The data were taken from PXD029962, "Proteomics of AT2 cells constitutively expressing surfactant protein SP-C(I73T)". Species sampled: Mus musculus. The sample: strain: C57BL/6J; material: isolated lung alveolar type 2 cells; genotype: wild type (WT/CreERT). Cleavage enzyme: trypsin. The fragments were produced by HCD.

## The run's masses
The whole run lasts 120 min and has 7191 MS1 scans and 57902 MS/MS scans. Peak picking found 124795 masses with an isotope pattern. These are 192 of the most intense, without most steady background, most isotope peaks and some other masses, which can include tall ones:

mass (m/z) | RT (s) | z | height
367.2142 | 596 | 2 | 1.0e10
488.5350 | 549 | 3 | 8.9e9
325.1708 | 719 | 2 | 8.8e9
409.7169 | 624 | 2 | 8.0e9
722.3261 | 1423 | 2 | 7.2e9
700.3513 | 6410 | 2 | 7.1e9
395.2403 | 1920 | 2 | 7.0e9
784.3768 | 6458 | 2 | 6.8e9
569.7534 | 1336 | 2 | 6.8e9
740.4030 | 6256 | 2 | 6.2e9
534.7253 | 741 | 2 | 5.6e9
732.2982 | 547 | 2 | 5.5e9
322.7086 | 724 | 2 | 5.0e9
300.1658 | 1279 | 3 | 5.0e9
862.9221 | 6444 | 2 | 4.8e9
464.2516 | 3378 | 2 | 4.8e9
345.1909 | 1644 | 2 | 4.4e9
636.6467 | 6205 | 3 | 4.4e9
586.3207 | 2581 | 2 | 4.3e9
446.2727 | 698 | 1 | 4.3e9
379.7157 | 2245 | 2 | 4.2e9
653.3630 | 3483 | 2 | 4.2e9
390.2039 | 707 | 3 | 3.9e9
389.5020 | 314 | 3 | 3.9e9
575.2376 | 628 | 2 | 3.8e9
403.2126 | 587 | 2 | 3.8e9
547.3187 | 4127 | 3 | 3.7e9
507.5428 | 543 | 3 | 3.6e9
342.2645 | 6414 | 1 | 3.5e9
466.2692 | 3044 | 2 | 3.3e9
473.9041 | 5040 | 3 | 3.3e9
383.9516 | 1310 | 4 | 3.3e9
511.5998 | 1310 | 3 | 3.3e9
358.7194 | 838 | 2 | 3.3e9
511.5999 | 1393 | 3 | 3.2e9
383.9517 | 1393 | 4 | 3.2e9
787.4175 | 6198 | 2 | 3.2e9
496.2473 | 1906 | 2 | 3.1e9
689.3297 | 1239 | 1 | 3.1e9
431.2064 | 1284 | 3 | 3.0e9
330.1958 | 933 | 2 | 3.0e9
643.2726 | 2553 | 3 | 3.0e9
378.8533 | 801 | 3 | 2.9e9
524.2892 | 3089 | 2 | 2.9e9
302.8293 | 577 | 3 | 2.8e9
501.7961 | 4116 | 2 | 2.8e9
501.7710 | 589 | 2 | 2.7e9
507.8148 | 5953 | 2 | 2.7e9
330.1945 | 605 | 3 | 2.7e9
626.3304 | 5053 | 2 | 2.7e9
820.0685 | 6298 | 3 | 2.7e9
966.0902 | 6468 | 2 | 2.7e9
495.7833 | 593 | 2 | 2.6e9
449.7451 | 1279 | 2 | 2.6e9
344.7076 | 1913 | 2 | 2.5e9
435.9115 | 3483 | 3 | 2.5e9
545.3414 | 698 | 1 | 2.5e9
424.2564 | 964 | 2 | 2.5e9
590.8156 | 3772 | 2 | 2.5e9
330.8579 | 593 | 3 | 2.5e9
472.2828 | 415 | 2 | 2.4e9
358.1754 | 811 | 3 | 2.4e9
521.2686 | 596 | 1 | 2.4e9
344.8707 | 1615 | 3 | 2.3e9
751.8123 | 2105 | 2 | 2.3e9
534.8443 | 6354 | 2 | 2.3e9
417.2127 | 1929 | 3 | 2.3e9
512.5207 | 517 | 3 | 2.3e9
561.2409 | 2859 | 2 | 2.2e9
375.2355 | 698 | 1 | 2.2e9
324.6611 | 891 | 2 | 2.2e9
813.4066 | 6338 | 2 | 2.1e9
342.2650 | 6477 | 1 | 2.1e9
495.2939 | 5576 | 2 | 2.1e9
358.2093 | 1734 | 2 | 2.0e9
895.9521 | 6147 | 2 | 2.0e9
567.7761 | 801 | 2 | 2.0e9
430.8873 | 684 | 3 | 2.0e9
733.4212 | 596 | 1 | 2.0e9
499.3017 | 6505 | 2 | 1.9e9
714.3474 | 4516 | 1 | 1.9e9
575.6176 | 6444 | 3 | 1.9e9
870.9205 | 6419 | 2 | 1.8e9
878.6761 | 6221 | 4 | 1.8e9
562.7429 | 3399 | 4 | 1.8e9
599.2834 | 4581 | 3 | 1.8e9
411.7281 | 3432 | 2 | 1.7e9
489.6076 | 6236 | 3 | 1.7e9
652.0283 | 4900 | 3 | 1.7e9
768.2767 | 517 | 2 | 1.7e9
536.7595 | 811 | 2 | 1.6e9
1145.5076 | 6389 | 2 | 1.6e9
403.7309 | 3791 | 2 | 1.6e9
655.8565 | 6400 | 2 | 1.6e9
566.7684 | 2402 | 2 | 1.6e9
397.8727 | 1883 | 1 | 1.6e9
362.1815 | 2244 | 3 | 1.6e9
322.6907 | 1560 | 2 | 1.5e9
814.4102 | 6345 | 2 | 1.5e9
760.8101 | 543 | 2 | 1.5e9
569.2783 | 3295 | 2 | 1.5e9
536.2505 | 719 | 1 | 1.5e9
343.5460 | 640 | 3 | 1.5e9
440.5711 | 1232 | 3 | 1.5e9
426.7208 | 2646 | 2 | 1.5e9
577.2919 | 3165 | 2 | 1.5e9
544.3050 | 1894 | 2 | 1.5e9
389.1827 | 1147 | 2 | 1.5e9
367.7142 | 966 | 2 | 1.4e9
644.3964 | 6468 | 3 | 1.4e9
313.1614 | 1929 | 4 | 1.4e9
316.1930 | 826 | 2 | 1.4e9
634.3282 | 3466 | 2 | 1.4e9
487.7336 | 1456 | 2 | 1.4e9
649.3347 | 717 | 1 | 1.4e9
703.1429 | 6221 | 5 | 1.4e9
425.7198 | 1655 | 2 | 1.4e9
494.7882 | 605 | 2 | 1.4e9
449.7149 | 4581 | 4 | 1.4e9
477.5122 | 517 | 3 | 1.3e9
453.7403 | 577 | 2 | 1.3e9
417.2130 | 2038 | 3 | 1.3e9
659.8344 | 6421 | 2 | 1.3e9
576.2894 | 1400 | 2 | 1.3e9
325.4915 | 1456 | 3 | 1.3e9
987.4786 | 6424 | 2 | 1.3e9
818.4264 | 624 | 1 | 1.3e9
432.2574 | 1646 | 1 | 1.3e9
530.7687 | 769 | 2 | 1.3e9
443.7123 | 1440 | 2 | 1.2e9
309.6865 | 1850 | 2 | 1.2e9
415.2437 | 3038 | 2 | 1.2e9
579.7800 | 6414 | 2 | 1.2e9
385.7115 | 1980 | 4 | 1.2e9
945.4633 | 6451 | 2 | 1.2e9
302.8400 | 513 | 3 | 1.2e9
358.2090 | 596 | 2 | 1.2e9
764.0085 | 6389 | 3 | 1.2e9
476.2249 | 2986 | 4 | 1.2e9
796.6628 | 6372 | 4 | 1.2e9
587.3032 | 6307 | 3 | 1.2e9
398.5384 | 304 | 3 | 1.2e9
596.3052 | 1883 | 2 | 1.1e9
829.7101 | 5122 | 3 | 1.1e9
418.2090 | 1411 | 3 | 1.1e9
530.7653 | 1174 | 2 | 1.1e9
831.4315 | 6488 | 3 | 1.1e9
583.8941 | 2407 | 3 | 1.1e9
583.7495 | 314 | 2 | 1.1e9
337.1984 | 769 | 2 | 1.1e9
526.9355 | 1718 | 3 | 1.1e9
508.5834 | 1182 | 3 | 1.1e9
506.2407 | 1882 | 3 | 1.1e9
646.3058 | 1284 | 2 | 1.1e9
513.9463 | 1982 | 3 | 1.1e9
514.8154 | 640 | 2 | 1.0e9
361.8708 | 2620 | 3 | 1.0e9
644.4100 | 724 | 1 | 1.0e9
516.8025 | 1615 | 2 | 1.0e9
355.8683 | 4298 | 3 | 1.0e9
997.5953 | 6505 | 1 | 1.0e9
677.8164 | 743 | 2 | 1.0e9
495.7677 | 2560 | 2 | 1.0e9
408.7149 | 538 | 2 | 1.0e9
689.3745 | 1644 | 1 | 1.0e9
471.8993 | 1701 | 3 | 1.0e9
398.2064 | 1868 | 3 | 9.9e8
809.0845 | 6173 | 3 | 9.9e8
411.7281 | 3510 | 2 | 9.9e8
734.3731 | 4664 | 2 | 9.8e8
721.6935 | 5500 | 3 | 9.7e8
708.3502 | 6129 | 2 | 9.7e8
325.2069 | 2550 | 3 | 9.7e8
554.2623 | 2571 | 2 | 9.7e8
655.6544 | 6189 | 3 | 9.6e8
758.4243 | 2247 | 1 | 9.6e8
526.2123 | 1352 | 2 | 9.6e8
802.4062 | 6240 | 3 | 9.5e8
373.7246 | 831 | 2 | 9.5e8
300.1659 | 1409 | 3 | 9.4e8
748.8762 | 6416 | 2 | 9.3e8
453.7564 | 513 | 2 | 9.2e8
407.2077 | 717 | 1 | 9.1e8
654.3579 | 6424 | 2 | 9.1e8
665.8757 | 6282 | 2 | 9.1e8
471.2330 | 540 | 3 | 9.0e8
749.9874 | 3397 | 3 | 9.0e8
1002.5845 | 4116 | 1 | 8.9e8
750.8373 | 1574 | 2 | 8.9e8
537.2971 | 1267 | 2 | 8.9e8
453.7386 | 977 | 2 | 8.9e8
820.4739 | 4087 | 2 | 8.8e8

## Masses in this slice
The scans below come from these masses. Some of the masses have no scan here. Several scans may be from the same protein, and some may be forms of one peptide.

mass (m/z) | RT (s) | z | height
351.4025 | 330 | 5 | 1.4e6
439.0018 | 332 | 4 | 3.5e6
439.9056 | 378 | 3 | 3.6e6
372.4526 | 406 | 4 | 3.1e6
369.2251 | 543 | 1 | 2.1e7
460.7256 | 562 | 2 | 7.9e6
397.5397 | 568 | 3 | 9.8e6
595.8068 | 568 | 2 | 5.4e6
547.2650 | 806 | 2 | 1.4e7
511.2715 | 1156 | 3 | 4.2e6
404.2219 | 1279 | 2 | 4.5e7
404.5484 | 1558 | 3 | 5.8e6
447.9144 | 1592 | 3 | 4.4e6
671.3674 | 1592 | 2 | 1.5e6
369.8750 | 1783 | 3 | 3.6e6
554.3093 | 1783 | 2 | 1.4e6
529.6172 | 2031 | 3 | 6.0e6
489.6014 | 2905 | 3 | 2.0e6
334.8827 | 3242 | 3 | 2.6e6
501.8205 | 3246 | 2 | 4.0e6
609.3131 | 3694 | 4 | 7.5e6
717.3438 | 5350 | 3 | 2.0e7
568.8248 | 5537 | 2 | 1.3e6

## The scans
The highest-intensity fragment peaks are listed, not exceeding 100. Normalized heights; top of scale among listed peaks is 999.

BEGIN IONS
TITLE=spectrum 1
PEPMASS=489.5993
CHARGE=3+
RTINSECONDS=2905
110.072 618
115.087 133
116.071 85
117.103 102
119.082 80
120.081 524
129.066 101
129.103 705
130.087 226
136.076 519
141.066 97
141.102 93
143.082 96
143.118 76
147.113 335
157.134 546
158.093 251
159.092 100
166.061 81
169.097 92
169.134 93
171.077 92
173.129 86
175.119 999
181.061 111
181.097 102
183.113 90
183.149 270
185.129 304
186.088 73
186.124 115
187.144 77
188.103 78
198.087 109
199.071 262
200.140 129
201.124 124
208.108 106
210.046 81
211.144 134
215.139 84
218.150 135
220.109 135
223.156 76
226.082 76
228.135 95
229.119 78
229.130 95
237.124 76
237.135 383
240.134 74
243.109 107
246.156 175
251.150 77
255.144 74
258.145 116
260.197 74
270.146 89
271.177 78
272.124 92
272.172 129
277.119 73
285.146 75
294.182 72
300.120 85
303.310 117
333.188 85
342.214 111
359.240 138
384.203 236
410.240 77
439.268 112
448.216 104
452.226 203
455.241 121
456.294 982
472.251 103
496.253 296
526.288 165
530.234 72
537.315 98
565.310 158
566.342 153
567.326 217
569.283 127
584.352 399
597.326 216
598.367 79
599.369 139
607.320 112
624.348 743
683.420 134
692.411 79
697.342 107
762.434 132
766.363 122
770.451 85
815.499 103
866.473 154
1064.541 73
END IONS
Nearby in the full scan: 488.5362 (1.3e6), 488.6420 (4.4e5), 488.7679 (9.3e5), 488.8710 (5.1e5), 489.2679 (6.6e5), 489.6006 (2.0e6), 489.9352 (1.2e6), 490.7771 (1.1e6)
Best hit: VHFANQSVQPLAR (0.90)
Source protein: Cilia- and flagella-associated protein 36 (Cfap36, Q8C6E0)
Labelled peaks: y1+ at 175.12; y4+ at 456.29; imm H at 110.07; imm F at 120.08; y5+ at 584.35; b2+ at 237.14; y1-NH3+ at 158.09; b3+ at 384.20; y5-NH3+ at 567.33; y2+ at 246.16; y3+ at 359.24; y6+ at 683.42; b5+ at 569.28; b7-H2O+ at 766.36; b4+ at 455.24; y11-NH3++ at 607.32; y4-NH3+ at 439.27; y6++ at 342.21; b6+ at 697.34; y2-NH3+ at 229.13; y7+ at 770.45; int. QPLA at 410.24; b5++ at 285.15

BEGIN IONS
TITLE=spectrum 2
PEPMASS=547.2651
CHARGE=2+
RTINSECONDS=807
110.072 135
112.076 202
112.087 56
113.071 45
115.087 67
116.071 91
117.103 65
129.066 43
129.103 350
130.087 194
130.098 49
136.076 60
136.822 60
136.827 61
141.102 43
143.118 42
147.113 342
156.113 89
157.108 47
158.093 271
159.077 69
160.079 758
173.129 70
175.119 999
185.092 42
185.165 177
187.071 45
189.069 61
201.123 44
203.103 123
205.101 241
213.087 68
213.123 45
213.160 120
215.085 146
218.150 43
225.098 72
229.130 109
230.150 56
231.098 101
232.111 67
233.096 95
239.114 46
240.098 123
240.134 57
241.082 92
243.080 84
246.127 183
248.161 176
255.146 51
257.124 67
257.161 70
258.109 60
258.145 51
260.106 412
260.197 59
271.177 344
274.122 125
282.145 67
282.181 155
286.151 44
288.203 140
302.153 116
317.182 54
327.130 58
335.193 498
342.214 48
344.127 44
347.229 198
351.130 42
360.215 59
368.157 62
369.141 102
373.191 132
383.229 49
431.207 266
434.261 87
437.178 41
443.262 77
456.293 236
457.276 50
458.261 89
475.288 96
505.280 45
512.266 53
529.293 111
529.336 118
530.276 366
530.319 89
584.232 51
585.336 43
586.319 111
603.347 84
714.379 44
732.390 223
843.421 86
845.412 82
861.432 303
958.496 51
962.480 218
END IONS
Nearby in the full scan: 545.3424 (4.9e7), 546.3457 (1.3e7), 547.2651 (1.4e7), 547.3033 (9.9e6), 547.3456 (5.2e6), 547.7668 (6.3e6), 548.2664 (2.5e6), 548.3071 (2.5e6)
Best hit: MTEEQQSLK (0.99)
Source protein: Intraflagellar transport protein 74 homolog (Ift74, Q8BKE9)
Labelled peaks: y1-H2O+ at 129.10; y1+ at 147.11; y7+ at 861.43; a2+ at 205.10; y6+ at 732.39; y8+ at 962.48; y3+ at 347.23; y1-NH3+ at 130.09; b2-H2O+ at 215.09; y5-NH3+ at 586.32; y4+ at 475.29; b2+ at 233.10; y4-NH3+ at 458.26; y7-H2O+ at 843.42; y5+ at 603.35; y2+ at 260.20; y4-H2O+ at 457.28; y6-H2O+ at 714.38; b3-H2O+ at 344.13; y5-H2O+ at 585.34

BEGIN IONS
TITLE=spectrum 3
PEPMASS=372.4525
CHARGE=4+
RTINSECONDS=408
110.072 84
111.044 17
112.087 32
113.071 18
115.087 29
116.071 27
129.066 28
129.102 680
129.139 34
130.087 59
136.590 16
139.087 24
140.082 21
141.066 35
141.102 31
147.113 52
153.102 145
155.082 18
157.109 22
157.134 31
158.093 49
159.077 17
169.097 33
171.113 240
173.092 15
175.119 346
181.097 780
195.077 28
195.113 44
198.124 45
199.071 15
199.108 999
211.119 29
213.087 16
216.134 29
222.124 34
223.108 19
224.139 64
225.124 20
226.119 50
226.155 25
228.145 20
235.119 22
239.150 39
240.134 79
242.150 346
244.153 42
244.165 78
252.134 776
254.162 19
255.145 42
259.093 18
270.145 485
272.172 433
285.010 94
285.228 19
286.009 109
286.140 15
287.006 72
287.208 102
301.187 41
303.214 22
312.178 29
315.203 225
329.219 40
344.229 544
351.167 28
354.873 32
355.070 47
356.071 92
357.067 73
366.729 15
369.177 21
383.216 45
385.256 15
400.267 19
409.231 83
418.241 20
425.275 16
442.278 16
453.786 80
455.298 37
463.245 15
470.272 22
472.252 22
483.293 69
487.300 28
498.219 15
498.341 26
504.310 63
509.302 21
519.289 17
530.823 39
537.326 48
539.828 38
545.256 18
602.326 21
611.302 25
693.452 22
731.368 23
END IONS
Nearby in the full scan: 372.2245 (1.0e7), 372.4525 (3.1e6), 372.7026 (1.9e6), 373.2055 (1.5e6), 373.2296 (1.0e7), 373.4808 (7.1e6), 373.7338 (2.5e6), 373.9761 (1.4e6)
Best hit: QKEELKEDSKPR (0.90)
Source protein: TRAF3-interacting protein 1 (Traf3ip1, Q149C2)
Labelled peaks: y2+ at 272.17; y1+ at 175.12; b2-NH3+ at 240.13; y1-NH3+ at 158.09; y4++ at 244.15; y2-NH3+ at 255.15; b2-H2O+ at 239.15; imm R-NH3 at 112.09; y4+ at 487.30; b5-NH3+ at 611.30; y6+ at 731.37; y4-NH3+ at 470.27; y1-H2O+ at 157.11; y5+ at 602.33; b3-NH3+ at 369.18; y3+ at 400.27; y2-H2O+ at 254.16; y2++ at 136.59; b4-NH3+ at 498.22

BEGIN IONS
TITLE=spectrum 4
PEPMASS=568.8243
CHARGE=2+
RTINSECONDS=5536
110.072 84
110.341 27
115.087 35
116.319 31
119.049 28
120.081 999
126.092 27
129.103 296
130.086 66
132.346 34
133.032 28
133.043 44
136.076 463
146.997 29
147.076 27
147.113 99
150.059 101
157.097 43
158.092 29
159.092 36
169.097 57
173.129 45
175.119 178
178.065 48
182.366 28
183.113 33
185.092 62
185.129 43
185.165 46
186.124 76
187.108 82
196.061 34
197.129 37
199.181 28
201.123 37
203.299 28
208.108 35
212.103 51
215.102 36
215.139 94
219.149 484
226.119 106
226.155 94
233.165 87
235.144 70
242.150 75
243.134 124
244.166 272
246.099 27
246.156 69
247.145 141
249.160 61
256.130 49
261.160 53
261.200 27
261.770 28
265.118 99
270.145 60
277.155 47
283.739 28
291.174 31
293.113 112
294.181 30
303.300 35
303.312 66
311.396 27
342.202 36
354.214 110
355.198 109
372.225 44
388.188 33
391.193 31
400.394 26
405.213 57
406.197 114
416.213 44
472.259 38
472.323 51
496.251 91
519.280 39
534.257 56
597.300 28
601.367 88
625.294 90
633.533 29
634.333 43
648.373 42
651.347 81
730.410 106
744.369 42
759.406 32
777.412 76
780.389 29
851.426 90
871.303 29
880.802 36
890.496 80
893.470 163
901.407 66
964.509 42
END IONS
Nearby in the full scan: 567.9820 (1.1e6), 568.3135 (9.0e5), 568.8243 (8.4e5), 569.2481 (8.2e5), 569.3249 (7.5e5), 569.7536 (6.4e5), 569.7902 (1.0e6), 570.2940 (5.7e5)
Best hit: VFLEYIQPK (0.99)
Source protein: Ubiquitin conjugation factor E4 A (Ube4a, E9Q735)
Labelled peaks: imm F at 120.08; a2+ at 219.15; imm Y at 136.08; y1-H2O+ at 129.10; y2+ at 244.17; b7+ at 893.47; b2+ at 247.15; int. LEY at 406.20; y3-H2O+ at 354.21; y3-NH3+ at 355.20; y1+ at 147.11; y2-H2O+ at 226.16; y7+ at 890.50; y6+ at 777.41; y1-NH3+ at 130.09; int. YIQ at 405.21; int. EYIQ at 534.26; y3+ at 372.23; b5-H2O+ at 634.33; y5+ at 648.37; y8++ at 519.28; int. LEY-H2O at 388.19; y6-H2O+ at 759.41
Probably mixed in: SSLAEFISER/2 at m/z 569.79, with y1+ at 175.12; y3+ at 391.19; y5+ at 651.35; y6+ at 780.39; y7+ at 851.43; y8+ at 964.51

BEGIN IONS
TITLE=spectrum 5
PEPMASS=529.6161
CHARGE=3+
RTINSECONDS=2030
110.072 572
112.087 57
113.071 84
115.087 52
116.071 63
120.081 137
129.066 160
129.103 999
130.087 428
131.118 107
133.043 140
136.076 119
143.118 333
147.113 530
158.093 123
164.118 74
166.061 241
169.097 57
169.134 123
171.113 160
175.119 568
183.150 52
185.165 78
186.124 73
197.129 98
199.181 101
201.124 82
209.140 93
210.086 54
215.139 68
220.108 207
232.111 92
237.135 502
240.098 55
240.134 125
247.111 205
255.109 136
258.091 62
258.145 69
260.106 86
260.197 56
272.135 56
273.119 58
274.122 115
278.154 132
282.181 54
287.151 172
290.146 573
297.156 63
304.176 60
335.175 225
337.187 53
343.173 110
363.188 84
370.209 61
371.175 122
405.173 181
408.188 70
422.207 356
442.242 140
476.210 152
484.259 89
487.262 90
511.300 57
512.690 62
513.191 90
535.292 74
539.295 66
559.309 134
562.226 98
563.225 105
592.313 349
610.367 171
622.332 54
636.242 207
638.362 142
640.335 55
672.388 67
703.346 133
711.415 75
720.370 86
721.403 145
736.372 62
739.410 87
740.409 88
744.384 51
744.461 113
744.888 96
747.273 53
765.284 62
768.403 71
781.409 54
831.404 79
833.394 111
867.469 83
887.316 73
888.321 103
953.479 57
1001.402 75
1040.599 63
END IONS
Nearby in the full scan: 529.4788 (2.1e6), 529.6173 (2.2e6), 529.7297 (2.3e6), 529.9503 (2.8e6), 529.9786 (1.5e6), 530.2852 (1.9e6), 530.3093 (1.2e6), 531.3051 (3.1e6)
Best hit: VADRPVTQQGLSGMK (0.99)
Source protein: Intraflagellar transport protein 74 homolog (Ift74, Q8BKE9)
Labelled peaks: y1-H2O+ at 129.10; y1+ at 147.11; y1-NH3+ at 130.09; y4+ at 422.21; y6+ at 592.31; a2+ at 143.12; y3+ at 335.18; a6+ at 610.37; b2+ at 171.11; b7-H2O+ at 721.40; b6+ at 638.36; b4+ at 442.24; y7-NH3+ at 703.35; y2+ at 278.15; int. ADR at 343.17; b7+ at 739.41; y7+ at 720.37; b8+ at 867.47; y8-NH3+ at 831.40; a7+ at 711.42; y5+ at 535.29; a3+ at 258.15; b5+ at 539.30; b7++ at 370.21; imm R-NH3 at 112.09; a5+ at 511.30; y14++ at 744.38
Probably mixed in: VHKEC(+57.02)C(+57.02)HGDLLEC(+57.02)ADDR/4 at m/z 529.23, with y1+ at 175.12; b2+ at 237.14; y2+ at 290.15; y3+ at 405.17; y4+ at 476.21; y5+ at 636.24; y6+ at 765.28

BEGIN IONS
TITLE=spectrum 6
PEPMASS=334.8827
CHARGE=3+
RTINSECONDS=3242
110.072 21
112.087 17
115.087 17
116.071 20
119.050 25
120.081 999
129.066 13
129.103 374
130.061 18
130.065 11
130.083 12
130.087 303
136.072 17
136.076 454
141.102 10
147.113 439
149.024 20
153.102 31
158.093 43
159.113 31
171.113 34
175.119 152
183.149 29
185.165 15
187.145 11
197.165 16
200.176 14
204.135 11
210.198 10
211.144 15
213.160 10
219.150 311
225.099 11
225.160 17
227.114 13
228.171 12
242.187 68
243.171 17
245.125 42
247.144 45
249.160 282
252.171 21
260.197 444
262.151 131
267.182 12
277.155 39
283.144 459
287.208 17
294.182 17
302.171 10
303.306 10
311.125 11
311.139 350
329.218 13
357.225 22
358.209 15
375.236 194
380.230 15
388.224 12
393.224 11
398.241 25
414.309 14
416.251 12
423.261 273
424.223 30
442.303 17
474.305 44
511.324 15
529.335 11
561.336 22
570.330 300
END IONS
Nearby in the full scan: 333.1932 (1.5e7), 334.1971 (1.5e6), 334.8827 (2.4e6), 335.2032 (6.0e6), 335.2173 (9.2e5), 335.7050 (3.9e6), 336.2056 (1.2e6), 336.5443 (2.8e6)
Best hit: KVTLSVLSR (0.90)
Source protein: Pirin (Pir, Q9D711)
Labelled peaks: y3+ at 375.24; y1+ at 175.12; y2+ at 262.15; y4+ at 474.31; y1-NH3+ at 158.09; y2-NH3+ at 245.13; y5+ at 561.34; y3-H2O+ at 357.23; imm R-NH3 at 112.09; b4+ at 442.30; b2-NH3+ at 211.14; b5-H2O+ at 511.32; y3-NH3+ at 358.21; a2+ at 200.18; a4+ at 414.31; b3+ at 329.22; b2+ at 228.17; b5+ at 529.34

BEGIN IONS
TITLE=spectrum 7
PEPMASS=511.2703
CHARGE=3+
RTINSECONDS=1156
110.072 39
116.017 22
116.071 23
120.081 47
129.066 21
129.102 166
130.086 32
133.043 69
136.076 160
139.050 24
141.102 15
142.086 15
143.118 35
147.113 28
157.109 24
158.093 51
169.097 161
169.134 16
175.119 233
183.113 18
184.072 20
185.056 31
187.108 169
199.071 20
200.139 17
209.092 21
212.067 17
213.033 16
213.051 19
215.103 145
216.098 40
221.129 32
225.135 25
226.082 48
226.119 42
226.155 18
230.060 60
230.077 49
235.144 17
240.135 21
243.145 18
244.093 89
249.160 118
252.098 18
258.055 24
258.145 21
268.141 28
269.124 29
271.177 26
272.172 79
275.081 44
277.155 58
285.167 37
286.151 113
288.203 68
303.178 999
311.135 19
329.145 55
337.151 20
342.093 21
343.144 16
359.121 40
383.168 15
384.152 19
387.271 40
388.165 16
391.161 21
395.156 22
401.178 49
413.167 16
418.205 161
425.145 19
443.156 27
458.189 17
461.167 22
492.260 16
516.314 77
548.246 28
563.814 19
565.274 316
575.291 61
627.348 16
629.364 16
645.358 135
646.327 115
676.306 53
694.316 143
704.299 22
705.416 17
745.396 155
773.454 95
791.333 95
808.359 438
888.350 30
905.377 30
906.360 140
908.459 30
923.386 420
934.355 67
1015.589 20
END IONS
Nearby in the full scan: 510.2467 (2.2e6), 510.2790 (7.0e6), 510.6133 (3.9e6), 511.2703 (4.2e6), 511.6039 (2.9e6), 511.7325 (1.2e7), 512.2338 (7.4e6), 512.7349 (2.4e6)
Best hit: C(+57.02)NLENKKEEVLR (0.90)
Source protein: Nucleoprotein TPR (Tpr, F6ZDS4)
Labelled peaks: y1+ at 175.12; y5+ at 645.36; y6+ at 773.45; y4+ at 516.31; a1+ at 133.04; y2+ at 288.20; y1-NH3+ at 158.09; b2+ at 275.08; y3+ at 387.27; y2-NH3+ at 271.18; b2-NH3+ at 258.06; y1-H2O+ at 157.11; y8+ at 1015.59; y9-H2O++ at 563.81; y10++ at 629.36; y5-H2O+ at 627.35; b3+ at 388.17
Probably mixed in: VDNEFDQR/2 at m/z 511.73, with b2+ at 215.10; y2+ at 303.18; b3+ at 329.15; y3+ at 418.21; b4+ at 458.19; y4+ at 565.27; y5+ at 694.32; y6+ at 808.36; y7+ at 923.39

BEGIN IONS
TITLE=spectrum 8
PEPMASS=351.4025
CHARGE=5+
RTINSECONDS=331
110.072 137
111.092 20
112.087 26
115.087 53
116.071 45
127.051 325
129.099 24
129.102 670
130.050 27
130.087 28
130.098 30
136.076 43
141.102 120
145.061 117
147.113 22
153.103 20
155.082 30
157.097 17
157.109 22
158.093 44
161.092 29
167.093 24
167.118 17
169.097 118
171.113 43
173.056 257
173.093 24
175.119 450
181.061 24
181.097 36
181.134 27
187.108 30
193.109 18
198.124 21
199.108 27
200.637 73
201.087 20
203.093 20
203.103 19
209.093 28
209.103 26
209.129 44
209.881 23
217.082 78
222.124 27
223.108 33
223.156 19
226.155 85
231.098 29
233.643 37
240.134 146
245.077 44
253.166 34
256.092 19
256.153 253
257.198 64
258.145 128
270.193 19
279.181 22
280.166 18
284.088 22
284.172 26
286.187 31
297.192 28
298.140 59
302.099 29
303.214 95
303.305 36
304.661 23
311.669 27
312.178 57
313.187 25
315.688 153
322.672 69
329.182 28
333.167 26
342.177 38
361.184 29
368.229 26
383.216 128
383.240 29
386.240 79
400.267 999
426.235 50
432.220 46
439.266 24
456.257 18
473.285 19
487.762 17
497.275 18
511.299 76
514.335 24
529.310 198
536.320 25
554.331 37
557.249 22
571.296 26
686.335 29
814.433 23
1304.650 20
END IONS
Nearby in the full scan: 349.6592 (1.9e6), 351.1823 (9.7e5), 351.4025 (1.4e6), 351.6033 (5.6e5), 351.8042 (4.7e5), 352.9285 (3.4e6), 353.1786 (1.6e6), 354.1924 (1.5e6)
Best hit: KPAEKKPTTEEKKPAA (0.90)
Source protein: Large ribosomal subunit protein uL4 (Rpl4, Q9D8E6)
Labelled peaks: y3-H2O+ at 240.13; y3+ at 258.15; b2+ at 226.16; y4+ at 386.24; b4+ at 426.24; b2-NH3+ at 209.13; b5+ at 554.33; y2+ at 161.09; b3+ at 297.19; y4-H2O+ at 368.23; y6-H2O++ at 313.19; b5-H2O+ at 536.32; y5+ at 514.34; b3-H2O+ at 279.18; b3-NH3+ at 280.17; y9++ at 487.76

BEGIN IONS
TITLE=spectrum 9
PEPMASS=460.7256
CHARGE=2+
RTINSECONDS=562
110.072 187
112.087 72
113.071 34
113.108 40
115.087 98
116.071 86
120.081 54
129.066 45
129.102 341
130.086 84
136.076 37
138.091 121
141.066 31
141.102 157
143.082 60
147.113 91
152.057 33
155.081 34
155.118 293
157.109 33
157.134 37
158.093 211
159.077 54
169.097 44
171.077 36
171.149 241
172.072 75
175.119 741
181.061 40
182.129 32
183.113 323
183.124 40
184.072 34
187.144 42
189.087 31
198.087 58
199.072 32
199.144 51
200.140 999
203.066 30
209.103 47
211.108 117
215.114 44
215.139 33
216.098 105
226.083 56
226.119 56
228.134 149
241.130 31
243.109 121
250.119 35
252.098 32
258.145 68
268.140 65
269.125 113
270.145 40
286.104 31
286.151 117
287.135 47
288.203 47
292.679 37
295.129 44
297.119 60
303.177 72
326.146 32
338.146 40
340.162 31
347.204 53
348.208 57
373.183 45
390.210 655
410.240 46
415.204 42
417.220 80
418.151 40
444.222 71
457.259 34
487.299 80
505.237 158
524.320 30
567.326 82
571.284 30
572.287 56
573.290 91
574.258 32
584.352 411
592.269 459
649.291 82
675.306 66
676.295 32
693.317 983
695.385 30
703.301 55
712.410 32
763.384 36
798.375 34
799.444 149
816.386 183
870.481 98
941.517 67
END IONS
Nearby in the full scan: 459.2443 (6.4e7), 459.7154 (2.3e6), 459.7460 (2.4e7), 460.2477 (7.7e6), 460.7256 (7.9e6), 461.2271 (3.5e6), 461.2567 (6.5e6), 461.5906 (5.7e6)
Best hit: NLTSDSQR (0.99)
Source protein: Intraflagellar transport protein 74 homolog (Ift74, Q8BKE9)
Labelled peaks: a2+ at 200.14; y6+ at 693.32; y1+ at 175.12; y3+ at 390.21; y5+ at 592.27; y1-NH3+ at 158.09; y4+ at 505.24; b2+ at 228.13; y2-NH3+ at 286.15; b2-NH3+ at 211.11; int. SQ at 216.10; y2+ at 303.18; imm R-NH3 at 112.09; y6-H2O+ at 675.31; int. SQ-H2O at 198.09; y3-NH3+ at 373.18; int. LT-CO at 187.14; int. TS-H2O at 171.08; int. LT at 215.14; y1-H2O+ at 157.11; y5-H2O+ at 574.26; y6-NH3+ at 676.30; int. TS at 189.09; int. SD at 203.07

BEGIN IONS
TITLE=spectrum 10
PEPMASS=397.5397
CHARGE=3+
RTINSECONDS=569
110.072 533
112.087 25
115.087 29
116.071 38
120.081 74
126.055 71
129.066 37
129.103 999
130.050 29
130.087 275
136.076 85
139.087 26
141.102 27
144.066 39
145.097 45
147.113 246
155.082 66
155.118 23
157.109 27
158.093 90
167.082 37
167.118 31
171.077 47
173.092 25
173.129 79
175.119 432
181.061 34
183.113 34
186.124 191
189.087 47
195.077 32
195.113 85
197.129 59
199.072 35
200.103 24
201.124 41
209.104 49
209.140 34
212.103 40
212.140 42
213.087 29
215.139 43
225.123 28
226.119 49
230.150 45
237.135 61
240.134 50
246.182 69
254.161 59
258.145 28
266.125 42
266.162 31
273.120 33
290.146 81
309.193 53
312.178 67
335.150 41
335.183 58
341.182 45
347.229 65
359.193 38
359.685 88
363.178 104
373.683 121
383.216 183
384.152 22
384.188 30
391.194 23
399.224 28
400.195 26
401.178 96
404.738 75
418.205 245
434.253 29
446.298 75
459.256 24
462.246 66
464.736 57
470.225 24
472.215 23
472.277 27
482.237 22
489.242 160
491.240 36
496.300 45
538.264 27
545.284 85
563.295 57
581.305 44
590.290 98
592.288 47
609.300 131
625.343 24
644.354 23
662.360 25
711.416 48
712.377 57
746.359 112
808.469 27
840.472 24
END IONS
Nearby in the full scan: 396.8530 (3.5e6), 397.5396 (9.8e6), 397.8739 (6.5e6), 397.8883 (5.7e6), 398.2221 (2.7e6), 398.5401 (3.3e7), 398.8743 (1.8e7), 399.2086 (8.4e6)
Best hit: TKELETAQDR (0.99)
Source protein: Nucleoprotein TPR (Tpr, F6ZDS4)
Labelled peaks: y1+ at 175.12; y3+ at 418.21; y4+ at 489.24; y5+ at 590.29; y3-NH3+ at 401.18; y1-NH3+ at 158.09; y9++ at 545.28; y2+ at 290.15; b2+ at 230.15; b3-H2O+ at 341.18; b2-H2O+ at 212.14; b3+ at 359.19; y2-NH3+ at 273.12; b4+ at 472.28; y1-H2O+ at 157.11; y3-H2O+ at 400.20; imm R-NH3 at 112.09; y4-NH3+ at 472.22
Probably mixed in: DTHKSEIAHR/3 at m/z 398.54, with y2+ at 312.18; y3+ at 383.22; b4+ at 482.24; y4+ at 496.30; y5+ at 625.34; y6+ at 712.38; y7+ at 840.47

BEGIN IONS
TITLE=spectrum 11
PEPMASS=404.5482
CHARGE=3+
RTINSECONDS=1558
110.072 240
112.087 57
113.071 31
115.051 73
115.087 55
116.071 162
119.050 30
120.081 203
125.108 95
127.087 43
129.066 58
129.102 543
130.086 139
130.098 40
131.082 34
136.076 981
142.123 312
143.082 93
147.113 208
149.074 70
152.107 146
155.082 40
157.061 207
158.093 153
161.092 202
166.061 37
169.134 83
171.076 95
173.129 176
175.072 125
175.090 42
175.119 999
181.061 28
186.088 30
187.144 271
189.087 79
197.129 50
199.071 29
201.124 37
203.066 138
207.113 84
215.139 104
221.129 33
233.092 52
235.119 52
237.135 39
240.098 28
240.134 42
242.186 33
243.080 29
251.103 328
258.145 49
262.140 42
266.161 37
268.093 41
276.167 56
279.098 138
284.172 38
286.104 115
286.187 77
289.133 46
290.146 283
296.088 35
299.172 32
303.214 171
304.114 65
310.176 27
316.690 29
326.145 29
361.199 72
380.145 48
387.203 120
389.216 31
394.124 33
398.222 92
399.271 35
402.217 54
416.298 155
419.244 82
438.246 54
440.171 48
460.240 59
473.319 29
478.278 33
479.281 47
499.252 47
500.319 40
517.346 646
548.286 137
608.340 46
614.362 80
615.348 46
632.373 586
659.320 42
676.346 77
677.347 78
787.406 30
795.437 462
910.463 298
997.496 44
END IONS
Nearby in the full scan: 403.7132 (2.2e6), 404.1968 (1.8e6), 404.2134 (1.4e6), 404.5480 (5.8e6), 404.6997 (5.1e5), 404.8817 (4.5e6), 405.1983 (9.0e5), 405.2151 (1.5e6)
Best hit: LTSDYDTLKR (0.99)
Source protein: Intraflagellar transport protein 74 homolog (Ift74, Q8BKE9)
Labelled peaks: y1+ at 175.12; imm Y at 136.08; y4+ at 517.35; y5+ at 632.37; y6+ at 795.44; int. DY-CO at 251.10; y7+ at 910.46; a2+ at 187.14; int. TS-CO at 161.09; y2+ at 303.21; y3+ at 416.30; y1-NH3+ at 158.09; int. DY at 279.10; int. SD at 203.07; int. SD-CO at 175.07; int. TSD-H2O at 286.10; b2+ at 215.14; int. TS-H2O at 171.08; y6++ at 398.22; y5-H2O+ at 614.36; int. TS at 189.09; y2-NH3+ at 286.19; int. TSD at 304.11; imm R-NH3 at 112.09; b2-H2O+ at 197.13; int. YDT at 380.15; y8++ at 499.25; y5-NH3+ at 615.35; y8+ at 997.50; y4-NH3+ at 500.32; y3-NH3+ at 399.27; int. LK at 242.19; int. DYD at 394.12; y6-H2O++ at 389.22; y5++ at 316.69

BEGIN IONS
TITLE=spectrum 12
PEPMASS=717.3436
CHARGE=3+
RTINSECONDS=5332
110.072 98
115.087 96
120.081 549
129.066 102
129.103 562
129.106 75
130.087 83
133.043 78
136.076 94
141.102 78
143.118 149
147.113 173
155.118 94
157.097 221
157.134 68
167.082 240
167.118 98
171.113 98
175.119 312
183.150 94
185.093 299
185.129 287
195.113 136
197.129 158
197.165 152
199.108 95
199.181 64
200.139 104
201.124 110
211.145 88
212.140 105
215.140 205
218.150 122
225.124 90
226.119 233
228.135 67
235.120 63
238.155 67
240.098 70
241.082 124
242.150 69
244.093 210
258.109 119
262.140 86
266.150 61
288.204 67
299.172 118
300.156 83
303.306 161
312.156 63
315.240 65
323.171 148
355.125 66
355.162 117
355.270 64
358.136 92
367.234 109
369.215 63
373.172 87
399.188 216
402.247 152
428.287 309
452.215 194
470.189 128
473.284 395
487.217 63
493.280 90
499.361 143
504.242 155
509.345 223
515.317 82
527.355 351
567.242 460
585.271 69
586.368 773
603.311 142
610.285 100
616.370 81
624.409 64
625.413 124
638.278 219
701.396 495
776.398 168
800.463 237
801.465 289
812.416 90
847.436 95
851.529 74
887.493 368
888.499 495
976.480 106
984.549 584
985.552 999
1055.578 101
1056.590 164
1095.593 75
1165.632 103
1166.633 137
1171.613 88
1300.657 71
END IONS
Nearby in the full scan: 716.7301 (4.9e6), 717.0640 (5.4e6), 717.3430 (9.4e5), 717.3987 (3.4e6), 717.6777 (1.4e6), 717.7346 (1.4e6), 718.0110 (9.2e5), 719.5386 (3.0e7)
Best hit: EIGINEDQFQEAC(+57.02)TSPLAK (0.90)
Source protein: Cilia- and flagella-associated protein 36 (Cfap36, Q8C6E0)
Labelled peaks: y1-H2O+ at 129.10; imm F at 120.08; y4+ at 428.29; a2+ at 215.14; y1+ at 147.11; y7+ at 776.40; y2+ at 218.15; y2-NH3+ at 201.12; y9+ at 976.48; y2-H2O+ at 200.14; y8+ at 847.44; b2-H2O+ at 225.12; y1-NH3+ at 130.09; b3+ at 300.16; y5+ at 515.32; y6+ at 616.37; imm C(cam) at 133.04
Probably mixed in: KILATPPQEDAPSVDIANIR/3 at m/z 716.73, with y1+ at 175.12; y2+ at 288.20; b3+ at 355.27; y3+ at 402.25; y4+ at 473.28; b5+ at 527.36; y5+ at 586.37; b6+ at 624.41; y6+ at 701.40; y7+ at 800.46; y8+ at 887.49; y9+ at 984.55

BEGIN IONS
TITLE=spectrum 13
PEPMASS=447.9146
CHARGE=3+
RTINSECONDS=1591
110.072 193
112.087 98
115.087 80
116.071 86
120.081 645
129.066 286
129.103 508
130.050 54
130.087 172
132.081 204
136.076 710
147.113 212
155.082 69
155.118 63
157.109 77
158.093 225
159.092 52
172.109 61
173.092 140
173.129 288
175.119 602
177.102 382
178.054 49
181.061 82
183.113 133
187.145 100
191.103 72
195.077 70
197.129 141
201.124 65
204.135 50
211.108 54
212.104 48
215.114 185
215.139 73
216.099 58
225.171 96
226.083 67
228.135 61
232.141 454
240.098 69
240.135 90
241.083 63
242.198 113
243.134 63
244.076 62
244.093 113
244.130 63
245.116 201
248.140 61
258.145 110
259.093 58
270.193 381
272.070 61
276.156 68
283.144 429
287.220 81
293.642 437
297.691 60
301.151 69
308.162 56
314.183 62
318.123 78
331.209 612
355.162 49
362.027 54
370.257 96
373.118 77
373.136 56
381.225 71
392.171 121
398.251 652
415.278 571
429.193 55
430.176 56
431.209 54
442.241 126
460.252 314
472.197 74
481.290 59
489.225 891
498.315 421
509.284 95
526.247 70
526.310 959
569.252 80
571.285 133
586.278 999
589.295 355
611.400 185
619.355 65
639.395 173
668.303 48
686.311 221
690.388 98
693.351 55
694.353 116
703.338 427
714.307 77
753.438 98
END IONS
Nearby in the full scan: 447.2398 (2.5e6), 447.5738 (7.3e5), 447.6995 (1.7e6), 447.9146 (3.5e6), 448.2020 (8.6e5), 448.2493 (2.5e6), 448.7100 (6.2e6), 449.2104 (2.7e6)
Best hit: RIQQLNEEVGR (0.99)
Source protein: Nucleoprotein TPR (Tpr, F6ZDS4)
Labelled peaks: b4+ at 526.31; b3+ at 398.25; y3+ at 331.21; y1+ at 175.12; y2+ at 232.14; y6+ at 703.34; a4+ at 498.32; b2+ at 270.19; y5+ at 589.30; y4+ at 460.25; y1-NH3+ at 158.09; y6-NH3+ at 686.31; y2-NH3+ at 215.11; a5+ at 611.40; b5+ at 639.40; y5-H2O+ at 571.29; parent-NH3+++ at 442.24; a2+ at 242.20; b6+ at 753.44; imm R-NH3 at 112.09; a3+ at 370.26; b4-NH3+ at 509.28; y1-H2O+ at 157.11; b3-NH3+ at 381.23; y3-NH3+ at 314.18; int. NEE at 373.14

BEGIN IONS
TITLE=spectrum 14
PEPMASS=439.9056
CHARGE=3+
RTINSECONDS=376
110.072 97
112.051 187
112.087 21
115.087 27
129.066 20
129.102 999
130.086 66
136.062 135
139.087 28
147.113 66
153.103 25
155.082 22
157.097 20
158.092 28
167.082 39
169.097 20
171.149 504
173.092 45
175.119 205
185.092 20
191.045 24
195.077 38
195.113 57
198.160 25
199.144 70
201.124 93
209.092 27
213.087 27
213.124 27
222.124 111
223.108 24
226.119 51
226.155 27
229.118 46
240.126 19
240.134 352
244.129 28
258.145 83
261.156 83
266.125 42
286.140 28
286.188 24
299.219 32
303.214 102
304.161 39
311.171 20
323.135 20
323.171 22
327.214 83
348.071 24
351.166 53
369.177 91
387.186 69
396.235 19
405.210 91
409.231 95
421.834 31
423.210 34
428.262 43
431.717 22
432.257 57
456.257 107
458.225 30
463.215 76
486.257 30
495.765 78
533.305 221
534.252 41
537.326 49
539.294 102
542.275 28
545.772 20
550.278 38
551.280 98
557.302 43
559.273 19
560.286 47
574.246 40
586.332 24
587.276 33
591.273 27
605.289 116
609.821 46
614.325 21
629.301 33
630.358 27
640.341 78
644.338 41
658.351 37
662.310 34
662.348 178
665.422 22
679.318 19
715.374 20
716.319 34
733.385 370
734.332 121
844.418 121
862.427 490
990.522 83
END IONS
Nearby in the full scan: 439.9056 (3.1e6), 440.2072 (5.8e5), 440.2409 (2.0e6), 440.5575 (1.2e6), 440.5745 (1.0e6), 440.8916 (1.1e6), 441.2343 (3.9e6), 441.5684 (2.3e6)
Best hit: VVEKEAETERK (0.99)
Source protein: Erlin-2 (Erlin2, Q8BFZ9) (or a close relative)
Labelled peaks: y1-H2O+ at 129.10; a2+ at 171.15; y7+ at 862.43; y6+ at 733.39; y4+ at 533.31; y5+ at 662.35; y7-H2O+ at 844.42; y2+ at 303.21; y9-H2O++ at 551.28; int. EKE-H2O at 369.18; y8+ at 990.52; y8++ at 495.77; b2+ at 199.14; int. EKE at 387.19; y1+ at 147.11; y1-NH3+ at 130.09; y3+ at 432.26; y9++ at 560.29; y10++ at 609.82; y5-H2O+ at 644.34; int. EKEA at 458.23; int. VEKE at 486.26; y2-NH3+ at 286.19; y7++ at 431.72; imm R-NH3 at 112.09; y6-H2O+ at 715.37
Probably mixed in: RAVETTAQSDNK/3 at m/z 440.56, with y2+ at 261.16; b3+ at 327.21; b4+ at 456.26; y4+ at 463.22; b5+ at 557.30; y5+ at 591.27; b6+ at 658.35; y6+ at 662.31

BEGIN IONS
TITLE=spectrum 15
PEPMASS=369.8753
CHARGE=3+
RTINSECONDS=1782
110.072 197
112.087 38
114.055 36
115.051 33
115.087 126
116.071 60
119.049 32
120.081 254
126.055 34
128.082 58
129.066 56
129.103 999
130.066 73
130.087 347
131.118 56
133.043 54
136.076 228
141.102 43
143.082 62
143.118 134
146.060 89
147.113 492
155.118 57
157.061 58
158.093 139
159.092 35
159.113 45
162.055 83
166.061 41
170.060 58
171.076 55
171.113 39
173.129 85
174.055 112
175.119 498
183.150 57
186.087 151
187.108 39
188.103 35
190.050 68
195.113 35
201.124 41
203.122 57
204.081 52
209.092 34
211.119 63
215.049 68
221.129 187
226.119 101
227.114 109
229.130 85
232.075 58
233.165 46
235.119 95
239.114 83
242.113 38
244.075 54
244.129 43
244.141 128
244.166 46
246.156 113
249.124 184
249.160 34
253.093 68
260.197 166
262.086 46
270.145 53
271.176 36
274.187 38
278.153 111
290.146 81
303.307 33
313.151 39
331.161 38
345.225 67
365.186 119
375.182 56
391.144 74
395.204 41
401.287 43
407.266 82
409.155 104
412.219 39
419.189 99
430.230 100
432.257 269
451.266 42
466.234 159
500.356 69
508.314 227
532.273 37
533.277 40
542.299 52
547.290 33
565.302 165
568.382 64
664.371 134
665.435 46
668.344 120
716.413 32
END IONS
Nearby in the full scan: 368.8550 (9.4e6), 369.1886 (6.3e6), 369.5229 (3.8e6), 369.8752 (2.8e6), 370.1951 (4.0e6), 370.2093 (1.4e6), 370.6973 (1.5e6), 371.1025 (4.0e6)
Best hit: LSDKVVTSMK (0.99)
Source protein: Nucleoprotein TPR (Tpr, F6ZDS4)
Labelled peaks: y1-H2O+ at 129.10; y1+ at 147.11; y1-NH3+ at 130.09; y5+ at 565.30; y4+ at 466.23; y6+ at 664.37; y3+ at 365.19; y2+ at 278.15; a2+ at 173.13; b2+ at 201.12; y5-H2O+ at 547.29

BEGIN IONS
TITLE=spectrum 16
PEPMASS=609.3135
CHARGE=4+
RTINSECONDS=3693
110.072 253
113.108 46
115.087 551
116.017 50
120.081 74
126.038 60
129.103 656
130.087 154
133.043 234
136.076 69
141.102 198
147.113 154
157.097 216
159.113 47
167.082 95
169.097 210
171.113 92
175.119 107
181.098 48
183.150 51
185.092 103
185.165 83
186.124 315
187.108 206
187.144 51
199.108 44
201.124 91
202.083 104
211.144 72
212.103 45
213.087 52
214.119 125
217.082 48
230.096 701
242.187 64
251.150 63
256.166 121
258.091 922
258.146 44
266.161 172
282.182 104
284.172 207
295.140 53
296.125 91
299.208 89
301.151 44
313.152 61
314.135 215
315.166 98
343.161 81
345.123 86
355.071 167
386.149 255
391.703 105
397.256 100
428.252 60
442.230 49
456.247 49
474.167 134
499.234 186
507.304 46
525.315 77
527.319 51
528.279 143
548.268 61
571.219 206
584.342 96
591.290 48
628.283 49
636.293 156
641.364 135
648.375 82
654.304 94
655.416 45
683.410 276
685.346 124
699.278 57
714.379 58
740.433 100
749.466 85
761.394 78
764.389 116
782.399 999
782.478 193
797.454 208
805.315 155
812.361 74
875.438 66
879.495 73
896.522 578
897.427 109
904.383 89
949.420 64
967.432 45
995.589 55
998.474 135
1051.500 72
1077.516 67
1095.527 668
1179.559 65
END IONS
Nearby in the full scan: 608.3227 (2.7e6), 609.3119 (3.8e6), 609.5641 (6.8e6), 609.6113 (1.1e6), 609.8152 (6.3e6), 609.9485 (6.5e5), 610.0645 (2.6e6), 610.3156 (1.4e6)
Best hit: VGVIK(+57.02)EVNVSPC(+57.02)PTDPC(+57.02)QLHK (0.60); alternatively (+57.02)-VGVIKEVNVSPC(+57.02)PTDPC(+57.02)QLHK (0.10); alternatively VGVIKE(+57.02)VNVSPC(+57.02)PTDPC(+57.02)QLHK (0.05); alternatively none of these (0.25)
Source protein: NPC intracellular cholesterol transporter 2 (Npc2, Q9Z0J0), if the peptide is right
Labelled peaks, taking the likeliest candidate: y6+ at 782.40; y9+ at 1095.53; a2+ at 129.10; b8+ at 896.52; b6+ at 683.41; int. PC(+57.02)Q at 386.15; imm H at 110.07; imm C(cam) at 133.04; b2+ at 157.10; int. PTD at 314.14; y2+ at 284.17; int. PC(+57.02)PTD at 571.22; b7+ at 782.48; int. PC(+57.02)QL at 499.23; y2-H2O+ at 266.16; int. PC(+57.02)QLH at 636.29; y1-NH3+ at 130.09; y1+ at 147.11; int. K(+57.02)EVN at 528.28; y8+ at 998.47; int. C(+57.02)PTD at 474.17; y5+ at 685.35; b3+ at 256.17; y7+ at 897.43; y6++ at 391.70; y3+ at 397.26; int. PTD-H2O at 296.13; int. SPC(+57.02) at 345.12; int. EVN at 343.16; y4+ at 525.32; b8-NH3+ at 879.50; y9-H2O+ at 1077.52; y9++ at 548.27; int. IK(+57.02)E at 428.25; int. PTDPC(+57.02)Q at 699.28; b9+ at 995.59; int. VIK(+57.02)E at 527.32; int. EVNV at 442.23; y10++ at 628.28; y4-H2O+ at 507.30; a6+ at 655.42; int. NVS at 301.15

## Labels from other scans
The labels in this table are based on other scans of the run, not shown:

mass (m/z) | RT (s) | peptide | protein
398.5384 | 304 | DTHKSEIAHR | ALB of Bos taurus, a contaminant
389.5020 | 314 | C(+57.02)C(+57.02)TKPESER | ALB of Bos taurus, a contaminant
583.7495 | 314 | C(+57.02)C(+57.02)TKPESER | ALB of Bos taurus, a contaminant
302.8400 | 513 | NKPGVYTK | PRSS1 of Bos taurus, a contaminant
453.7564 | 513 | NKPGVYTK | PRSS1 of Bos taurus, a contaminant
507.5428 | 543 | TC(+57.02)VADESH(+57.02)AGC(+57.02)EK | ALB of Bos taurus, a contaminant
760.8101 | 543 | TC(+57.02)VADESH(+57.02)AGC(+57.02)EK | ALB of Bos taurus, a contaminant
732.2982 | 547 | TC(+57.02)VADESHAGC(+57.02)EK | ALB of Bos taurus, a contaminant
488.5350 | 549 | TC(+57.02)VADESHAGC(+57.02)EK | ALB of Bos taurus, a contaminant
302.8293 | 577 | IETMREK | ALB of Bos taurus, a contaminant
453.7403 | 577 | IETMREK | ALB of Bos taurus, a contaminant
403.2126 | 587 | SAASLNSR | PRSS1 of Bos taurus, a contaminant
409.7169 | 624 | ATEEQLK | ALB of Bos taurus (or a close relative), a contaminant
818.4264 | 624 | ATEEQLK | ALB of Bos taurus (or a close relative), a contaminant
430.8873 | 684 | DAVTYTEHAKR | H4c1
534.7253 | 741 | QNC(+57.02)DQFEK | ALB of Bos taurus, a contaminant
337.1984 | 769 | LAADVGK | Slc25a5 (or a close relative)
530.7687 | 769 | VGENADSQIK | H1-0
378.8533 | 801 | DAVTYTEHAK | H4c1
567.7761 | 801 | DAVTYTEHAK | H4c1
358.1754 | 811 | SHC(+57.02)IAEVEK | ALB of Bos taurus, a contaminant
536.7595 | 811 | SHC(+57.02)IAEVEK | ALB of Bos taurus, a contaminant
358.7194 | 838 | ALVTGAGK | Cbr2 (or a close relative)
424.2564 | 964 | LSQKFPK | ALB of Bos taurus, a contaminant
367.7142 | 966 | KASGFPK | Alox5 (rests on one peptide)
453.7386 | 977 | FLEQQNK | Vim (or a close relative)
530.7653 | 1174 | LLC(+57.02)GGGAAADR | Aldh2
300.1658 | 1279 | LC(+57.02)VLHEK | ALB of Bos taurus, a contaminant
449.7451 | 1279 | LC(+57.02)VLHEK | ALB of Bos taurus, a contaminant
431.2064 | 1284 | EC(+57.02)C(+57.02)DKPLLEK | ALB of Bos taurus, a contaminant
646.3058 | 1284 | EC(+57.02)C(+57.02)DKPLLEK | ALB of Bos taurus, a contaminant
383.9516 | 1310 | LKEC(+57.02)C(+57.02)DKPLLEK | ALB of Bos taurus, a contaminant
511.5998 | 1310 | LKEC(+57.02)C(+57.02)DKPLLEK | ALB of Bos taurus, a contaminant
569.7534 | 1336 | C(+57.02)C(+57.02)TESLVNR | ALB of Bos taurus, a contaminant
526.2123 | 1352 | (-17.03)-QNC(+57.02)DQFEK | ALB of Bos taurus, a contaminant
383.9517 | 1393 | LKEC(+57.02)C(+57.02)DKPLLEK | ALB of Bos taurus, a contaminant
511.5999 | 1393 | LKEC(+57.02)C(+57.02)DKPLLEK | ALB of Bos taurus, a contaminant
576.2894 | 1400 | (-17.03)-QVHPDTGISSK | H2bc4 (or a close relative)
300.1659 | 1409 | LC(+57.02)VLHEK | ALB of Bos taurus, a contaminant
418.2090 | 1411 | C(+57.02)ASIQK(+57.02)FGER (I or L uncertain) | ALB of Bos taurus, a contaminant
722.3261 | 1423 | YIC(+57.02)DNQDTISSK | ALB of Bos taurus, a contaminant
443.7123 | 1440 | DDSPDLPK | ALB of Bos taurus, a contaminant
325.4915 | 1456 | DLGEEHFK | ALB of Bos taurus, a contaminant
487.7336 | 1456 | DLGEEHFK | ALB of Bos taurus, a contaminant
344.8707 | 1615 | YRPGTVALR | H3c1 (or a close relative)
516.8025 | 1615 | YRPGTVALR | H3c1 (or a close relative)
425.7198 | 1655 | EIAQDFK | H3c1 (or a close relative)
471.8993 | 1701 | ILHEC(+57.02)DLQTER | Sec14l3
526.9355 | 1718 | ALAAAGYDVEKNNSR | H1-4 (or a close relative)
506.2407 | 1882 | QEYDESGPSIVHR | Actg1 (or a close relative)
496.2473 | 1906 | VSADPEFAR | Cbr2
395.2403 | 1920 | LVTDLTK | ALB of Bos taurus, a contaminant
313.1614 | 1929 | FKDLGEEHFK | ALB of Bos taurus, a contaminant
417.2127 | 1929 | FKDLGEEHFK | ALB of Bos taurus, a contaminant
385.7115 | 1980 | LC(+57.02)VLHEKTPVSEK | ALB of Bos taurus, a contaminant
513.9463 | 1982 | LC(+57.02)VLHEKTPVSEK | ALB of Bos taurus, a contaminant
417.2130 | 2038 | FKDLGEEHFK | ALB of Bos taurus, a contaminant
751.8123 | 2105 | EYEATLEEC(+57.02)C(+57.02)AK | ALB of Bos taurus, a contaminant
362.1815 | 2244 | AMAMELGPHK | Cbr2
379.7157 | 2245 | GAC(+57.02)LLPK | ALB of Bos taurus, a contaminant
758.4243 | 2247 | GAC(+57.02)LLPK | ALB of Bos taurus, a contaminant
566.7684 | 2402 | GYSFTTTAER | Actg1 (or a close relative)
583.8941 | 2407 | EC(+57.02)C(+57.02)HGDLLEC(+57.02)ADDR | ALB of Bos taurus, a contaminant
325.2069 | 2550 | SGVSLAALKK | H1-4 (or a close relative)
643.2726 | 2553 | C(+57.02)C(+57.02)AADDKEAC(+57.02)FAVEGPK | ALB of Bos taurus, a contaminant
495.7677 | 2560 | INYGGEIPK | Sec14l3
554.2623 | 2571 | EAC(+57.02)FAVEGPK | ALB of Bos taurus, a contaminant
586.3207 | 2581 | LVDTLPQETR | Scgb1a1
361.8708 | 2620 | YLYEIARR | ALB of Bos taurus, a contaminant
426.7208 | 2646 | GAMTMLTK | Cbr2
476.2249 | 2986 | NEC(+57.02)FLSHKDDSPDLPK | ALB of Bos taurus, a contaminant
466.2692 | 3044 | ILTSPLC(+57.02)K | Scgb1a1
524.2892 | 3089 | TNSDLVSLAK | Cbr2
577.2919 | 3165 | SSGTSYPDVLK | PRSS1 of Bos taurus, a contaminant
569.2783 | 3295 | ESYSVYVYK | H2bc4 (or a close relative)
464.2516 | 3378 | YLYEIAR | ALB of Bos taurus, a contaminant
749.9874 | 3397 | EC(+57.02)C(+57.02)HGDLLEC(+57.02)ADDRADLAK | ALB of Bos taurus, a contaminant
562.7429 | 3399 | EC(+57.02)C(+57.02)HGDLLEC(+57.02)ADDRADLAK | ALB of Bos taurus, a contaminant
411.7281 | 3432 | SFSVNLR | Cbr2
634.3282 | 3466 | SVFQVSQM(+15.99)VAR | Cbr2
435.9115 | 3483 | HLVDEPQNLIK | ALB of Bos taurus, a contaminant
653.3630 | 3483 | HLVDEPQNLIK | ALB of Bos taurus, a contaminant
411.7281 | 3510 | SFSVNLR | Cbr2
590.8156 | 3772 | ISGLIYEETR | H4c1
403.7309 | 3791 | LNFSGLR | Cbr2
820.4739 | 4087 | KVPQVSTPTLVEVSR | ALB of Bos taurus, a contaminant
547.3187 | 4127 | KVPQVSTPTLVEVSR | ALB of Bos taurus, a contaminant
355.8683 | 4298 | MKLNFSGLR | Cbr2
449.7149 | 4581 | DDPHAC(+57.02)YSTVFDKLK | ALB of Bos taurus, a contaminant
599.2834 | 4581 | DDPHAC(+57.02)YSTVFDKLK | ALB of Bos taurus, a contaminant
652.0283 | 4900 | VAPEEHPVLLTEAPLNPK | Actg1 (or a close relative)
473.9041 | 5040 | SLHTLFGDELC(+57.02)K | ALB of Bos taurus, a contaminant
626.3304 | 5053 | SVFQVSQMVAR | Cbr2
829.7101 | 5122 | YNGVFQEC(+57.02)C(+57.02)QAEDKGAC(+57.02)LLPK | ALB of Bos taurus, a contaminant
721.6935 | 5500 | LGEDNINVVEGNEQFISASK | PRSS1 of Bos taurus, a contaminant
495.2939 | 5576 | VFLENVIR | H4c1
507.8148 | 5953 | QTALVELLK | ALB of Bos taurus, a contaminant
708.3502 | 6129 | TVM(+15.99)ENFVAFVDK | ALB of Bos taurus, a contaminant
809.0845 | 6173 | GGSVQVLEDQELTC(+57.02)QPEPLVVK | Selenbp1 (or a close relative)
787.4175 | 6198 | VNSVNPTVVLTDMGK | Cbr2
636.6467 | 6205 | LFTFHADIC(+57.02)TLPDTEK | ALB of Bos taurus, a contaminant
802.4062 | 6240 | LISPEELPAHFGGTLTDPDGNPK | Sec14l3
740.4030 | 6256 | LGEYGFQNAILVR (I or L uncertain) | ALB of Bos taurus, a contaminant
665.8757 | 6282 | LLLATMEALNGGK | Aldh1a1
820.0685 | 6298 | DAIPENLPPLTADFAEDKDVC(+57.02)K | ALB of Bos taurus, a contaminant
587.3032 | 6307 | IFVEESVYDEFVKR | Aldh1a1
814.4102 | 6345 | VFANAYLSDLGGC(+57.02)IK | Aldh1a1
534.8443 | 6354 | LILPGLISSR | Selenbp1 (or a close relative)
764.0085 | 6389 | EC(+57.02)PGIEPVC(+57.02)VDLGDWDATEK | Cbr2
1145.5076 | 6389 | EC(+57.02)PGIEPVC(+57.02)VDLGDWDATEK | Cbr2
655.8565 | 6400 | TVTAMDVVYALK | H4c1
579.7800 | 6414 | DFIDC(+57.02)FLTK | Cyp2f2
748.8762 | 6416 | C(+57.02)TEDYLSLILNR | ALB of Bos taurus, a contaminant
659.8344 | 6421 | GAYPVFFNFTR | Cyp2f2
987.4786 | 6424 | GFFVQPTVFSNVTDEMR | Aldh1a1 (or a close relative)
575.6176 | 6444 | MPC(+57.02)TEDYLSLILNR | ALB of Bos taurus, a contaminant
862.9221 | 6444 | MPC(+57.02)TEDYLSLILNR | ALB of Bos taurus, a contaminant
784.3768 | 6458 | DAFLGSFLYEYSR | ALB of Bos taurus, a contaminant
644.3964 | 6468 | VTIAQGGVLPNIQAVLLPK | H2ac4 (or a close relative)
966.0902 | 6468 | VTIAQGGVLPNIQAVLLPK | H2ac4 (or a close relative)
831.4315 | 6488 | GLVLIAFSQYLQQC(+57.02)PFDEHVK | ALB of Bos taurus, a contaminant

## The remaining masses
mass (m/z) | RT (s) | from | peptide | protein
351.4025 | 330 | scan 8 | KPAEKKPTTEEKKPAA | Rpl4
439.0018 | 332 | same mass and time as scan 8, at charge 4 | KPAEKKPTTEEKKPAA | Rpl4
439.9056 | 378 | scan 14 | VVEKEAETERK | Erlin2 (or a close relative)
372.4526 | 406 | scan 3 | QKEELKEDSKPR | Traf3ip1
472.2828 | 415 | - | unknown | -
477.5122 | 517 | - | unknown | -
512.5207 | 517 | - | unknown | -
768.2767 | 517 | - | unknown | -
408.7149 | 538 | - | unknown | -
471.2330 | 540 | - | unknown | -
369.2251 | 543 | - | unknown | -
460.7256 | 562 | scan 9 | NLTSDSQR | Ift74
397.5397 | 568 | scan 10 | TKELETAQDR | Tpr
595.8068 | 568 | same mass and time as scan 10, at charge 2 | TKELETAQDR | Tpr
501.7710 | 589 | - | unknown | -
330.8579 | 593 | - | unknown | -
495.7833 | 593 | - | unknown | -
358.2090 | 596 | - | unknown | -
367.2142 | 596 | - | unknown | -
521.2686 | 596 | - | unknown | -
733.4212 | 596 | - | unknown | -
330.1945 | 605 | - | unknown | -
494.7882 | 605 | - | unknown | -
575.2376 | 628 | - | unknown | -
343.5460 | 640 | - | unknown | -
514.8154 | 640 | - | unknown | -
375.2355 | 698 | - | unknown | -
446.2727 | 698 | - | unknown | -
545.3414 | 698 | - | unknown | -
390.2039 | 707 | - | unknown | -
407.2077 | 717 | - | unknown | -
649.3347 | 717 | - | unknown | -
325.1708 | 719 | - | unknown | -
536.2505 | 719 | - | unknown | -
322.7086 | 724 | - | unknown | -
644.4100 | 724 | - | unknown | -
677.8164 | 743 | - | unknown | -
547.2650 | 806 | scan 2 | MTEEQQSLK | Ift74
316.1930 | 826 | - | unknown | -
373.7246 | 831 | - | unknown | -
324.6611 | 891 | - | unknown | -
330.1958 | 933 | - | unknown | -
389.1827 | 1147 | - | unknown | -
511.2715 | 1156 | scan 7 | C(+57.02)NLENKKEEVLR | Tpr
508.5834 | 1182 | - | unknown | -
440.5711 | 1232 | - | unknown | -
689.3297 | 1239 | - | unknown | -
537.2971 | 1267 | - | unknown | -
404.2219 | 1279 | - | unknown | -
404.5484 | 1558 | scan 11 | LTSDYDTLKR | Ift74
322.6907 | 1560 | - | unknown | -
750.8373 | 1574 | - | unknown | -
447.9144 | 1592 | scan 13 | RIQQLNEEVGR | Tpr
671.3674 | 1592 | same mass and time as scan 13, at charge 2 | RIQQLNEEVGR | Tpr
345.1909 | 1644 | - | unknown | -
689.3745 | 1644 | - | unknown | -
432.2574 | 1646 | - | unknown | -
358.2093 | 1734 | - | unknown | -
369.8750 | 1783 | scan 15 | LSDKVVTSMK | Tpr
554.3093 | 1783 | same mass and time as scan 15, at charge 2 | LSDKVVTSMK | Tpr
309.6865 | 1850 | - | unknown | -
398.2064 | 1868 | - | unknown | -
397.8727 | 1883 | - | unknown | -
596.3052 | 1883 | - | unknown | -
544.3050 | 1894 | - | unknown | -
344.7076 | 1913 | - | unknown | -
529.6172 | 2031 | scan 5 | VADRPVTQQGLSGMK | Ift74
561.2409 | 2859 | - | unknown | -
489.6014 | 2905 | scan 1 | VHFANQSVQPLAR | Cfap36
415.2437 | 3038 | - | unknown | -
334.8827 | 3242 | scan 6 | KVTLSVLSR | Pir
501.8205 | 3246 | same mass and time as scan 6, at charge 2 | KVTLSVLSR | Pir
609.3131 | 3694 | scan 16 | VGVIK(+57.02)EVNVSPC(+57.02)PTDPC(+57.02)QLHK (uncertain) | Npc2, if the peptide is right
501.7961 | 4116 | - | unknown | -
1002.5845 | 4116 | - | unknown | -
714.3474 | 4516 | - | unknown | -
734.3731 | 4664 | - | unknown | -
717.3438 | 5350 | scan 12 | EIGINEDQFQEAC(+57.02)TSPLAK | Cfap36
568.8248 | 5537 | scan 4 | VFLEYIQPK | Ube4a
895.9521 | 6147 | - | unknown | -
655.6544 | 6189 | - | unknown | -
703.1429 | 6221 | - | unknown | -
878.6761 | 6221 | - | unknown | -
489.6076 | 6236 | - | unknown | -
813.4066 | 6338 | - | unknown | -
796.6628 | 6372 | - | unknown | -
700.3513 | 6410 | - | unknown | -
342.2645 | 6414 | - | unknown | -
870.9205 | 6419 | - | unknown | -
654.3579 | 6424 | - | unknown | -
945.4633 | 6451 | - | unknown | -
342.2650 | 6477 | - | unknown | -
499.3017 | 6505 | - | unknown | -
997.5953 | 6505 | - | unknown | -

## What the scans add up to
- Scans 1 and 12: 2 peptides of Cilia- and flagella-associated protein 36 (Cfap36, Q8C6E0). These scans cover residues 71-89 and 217-229 of its 343 residues.
- Scans 2, 5, 9 and 11: 4 peptides of Intraflagellar transport protein 74 homolog (Ift74, Q8BKE9). These scans cover residues 67-81, 441-448, 463-471 and 522-531 of its 600 residues.
- Scans 7, 10, 13 and 15: 4 peptides of Nucleoprotein TPR (Tpr, F6ZDS4). These scans cover residues 170-179, 298-309, 1240-1249 and 1441-1451 of its 2431 residues.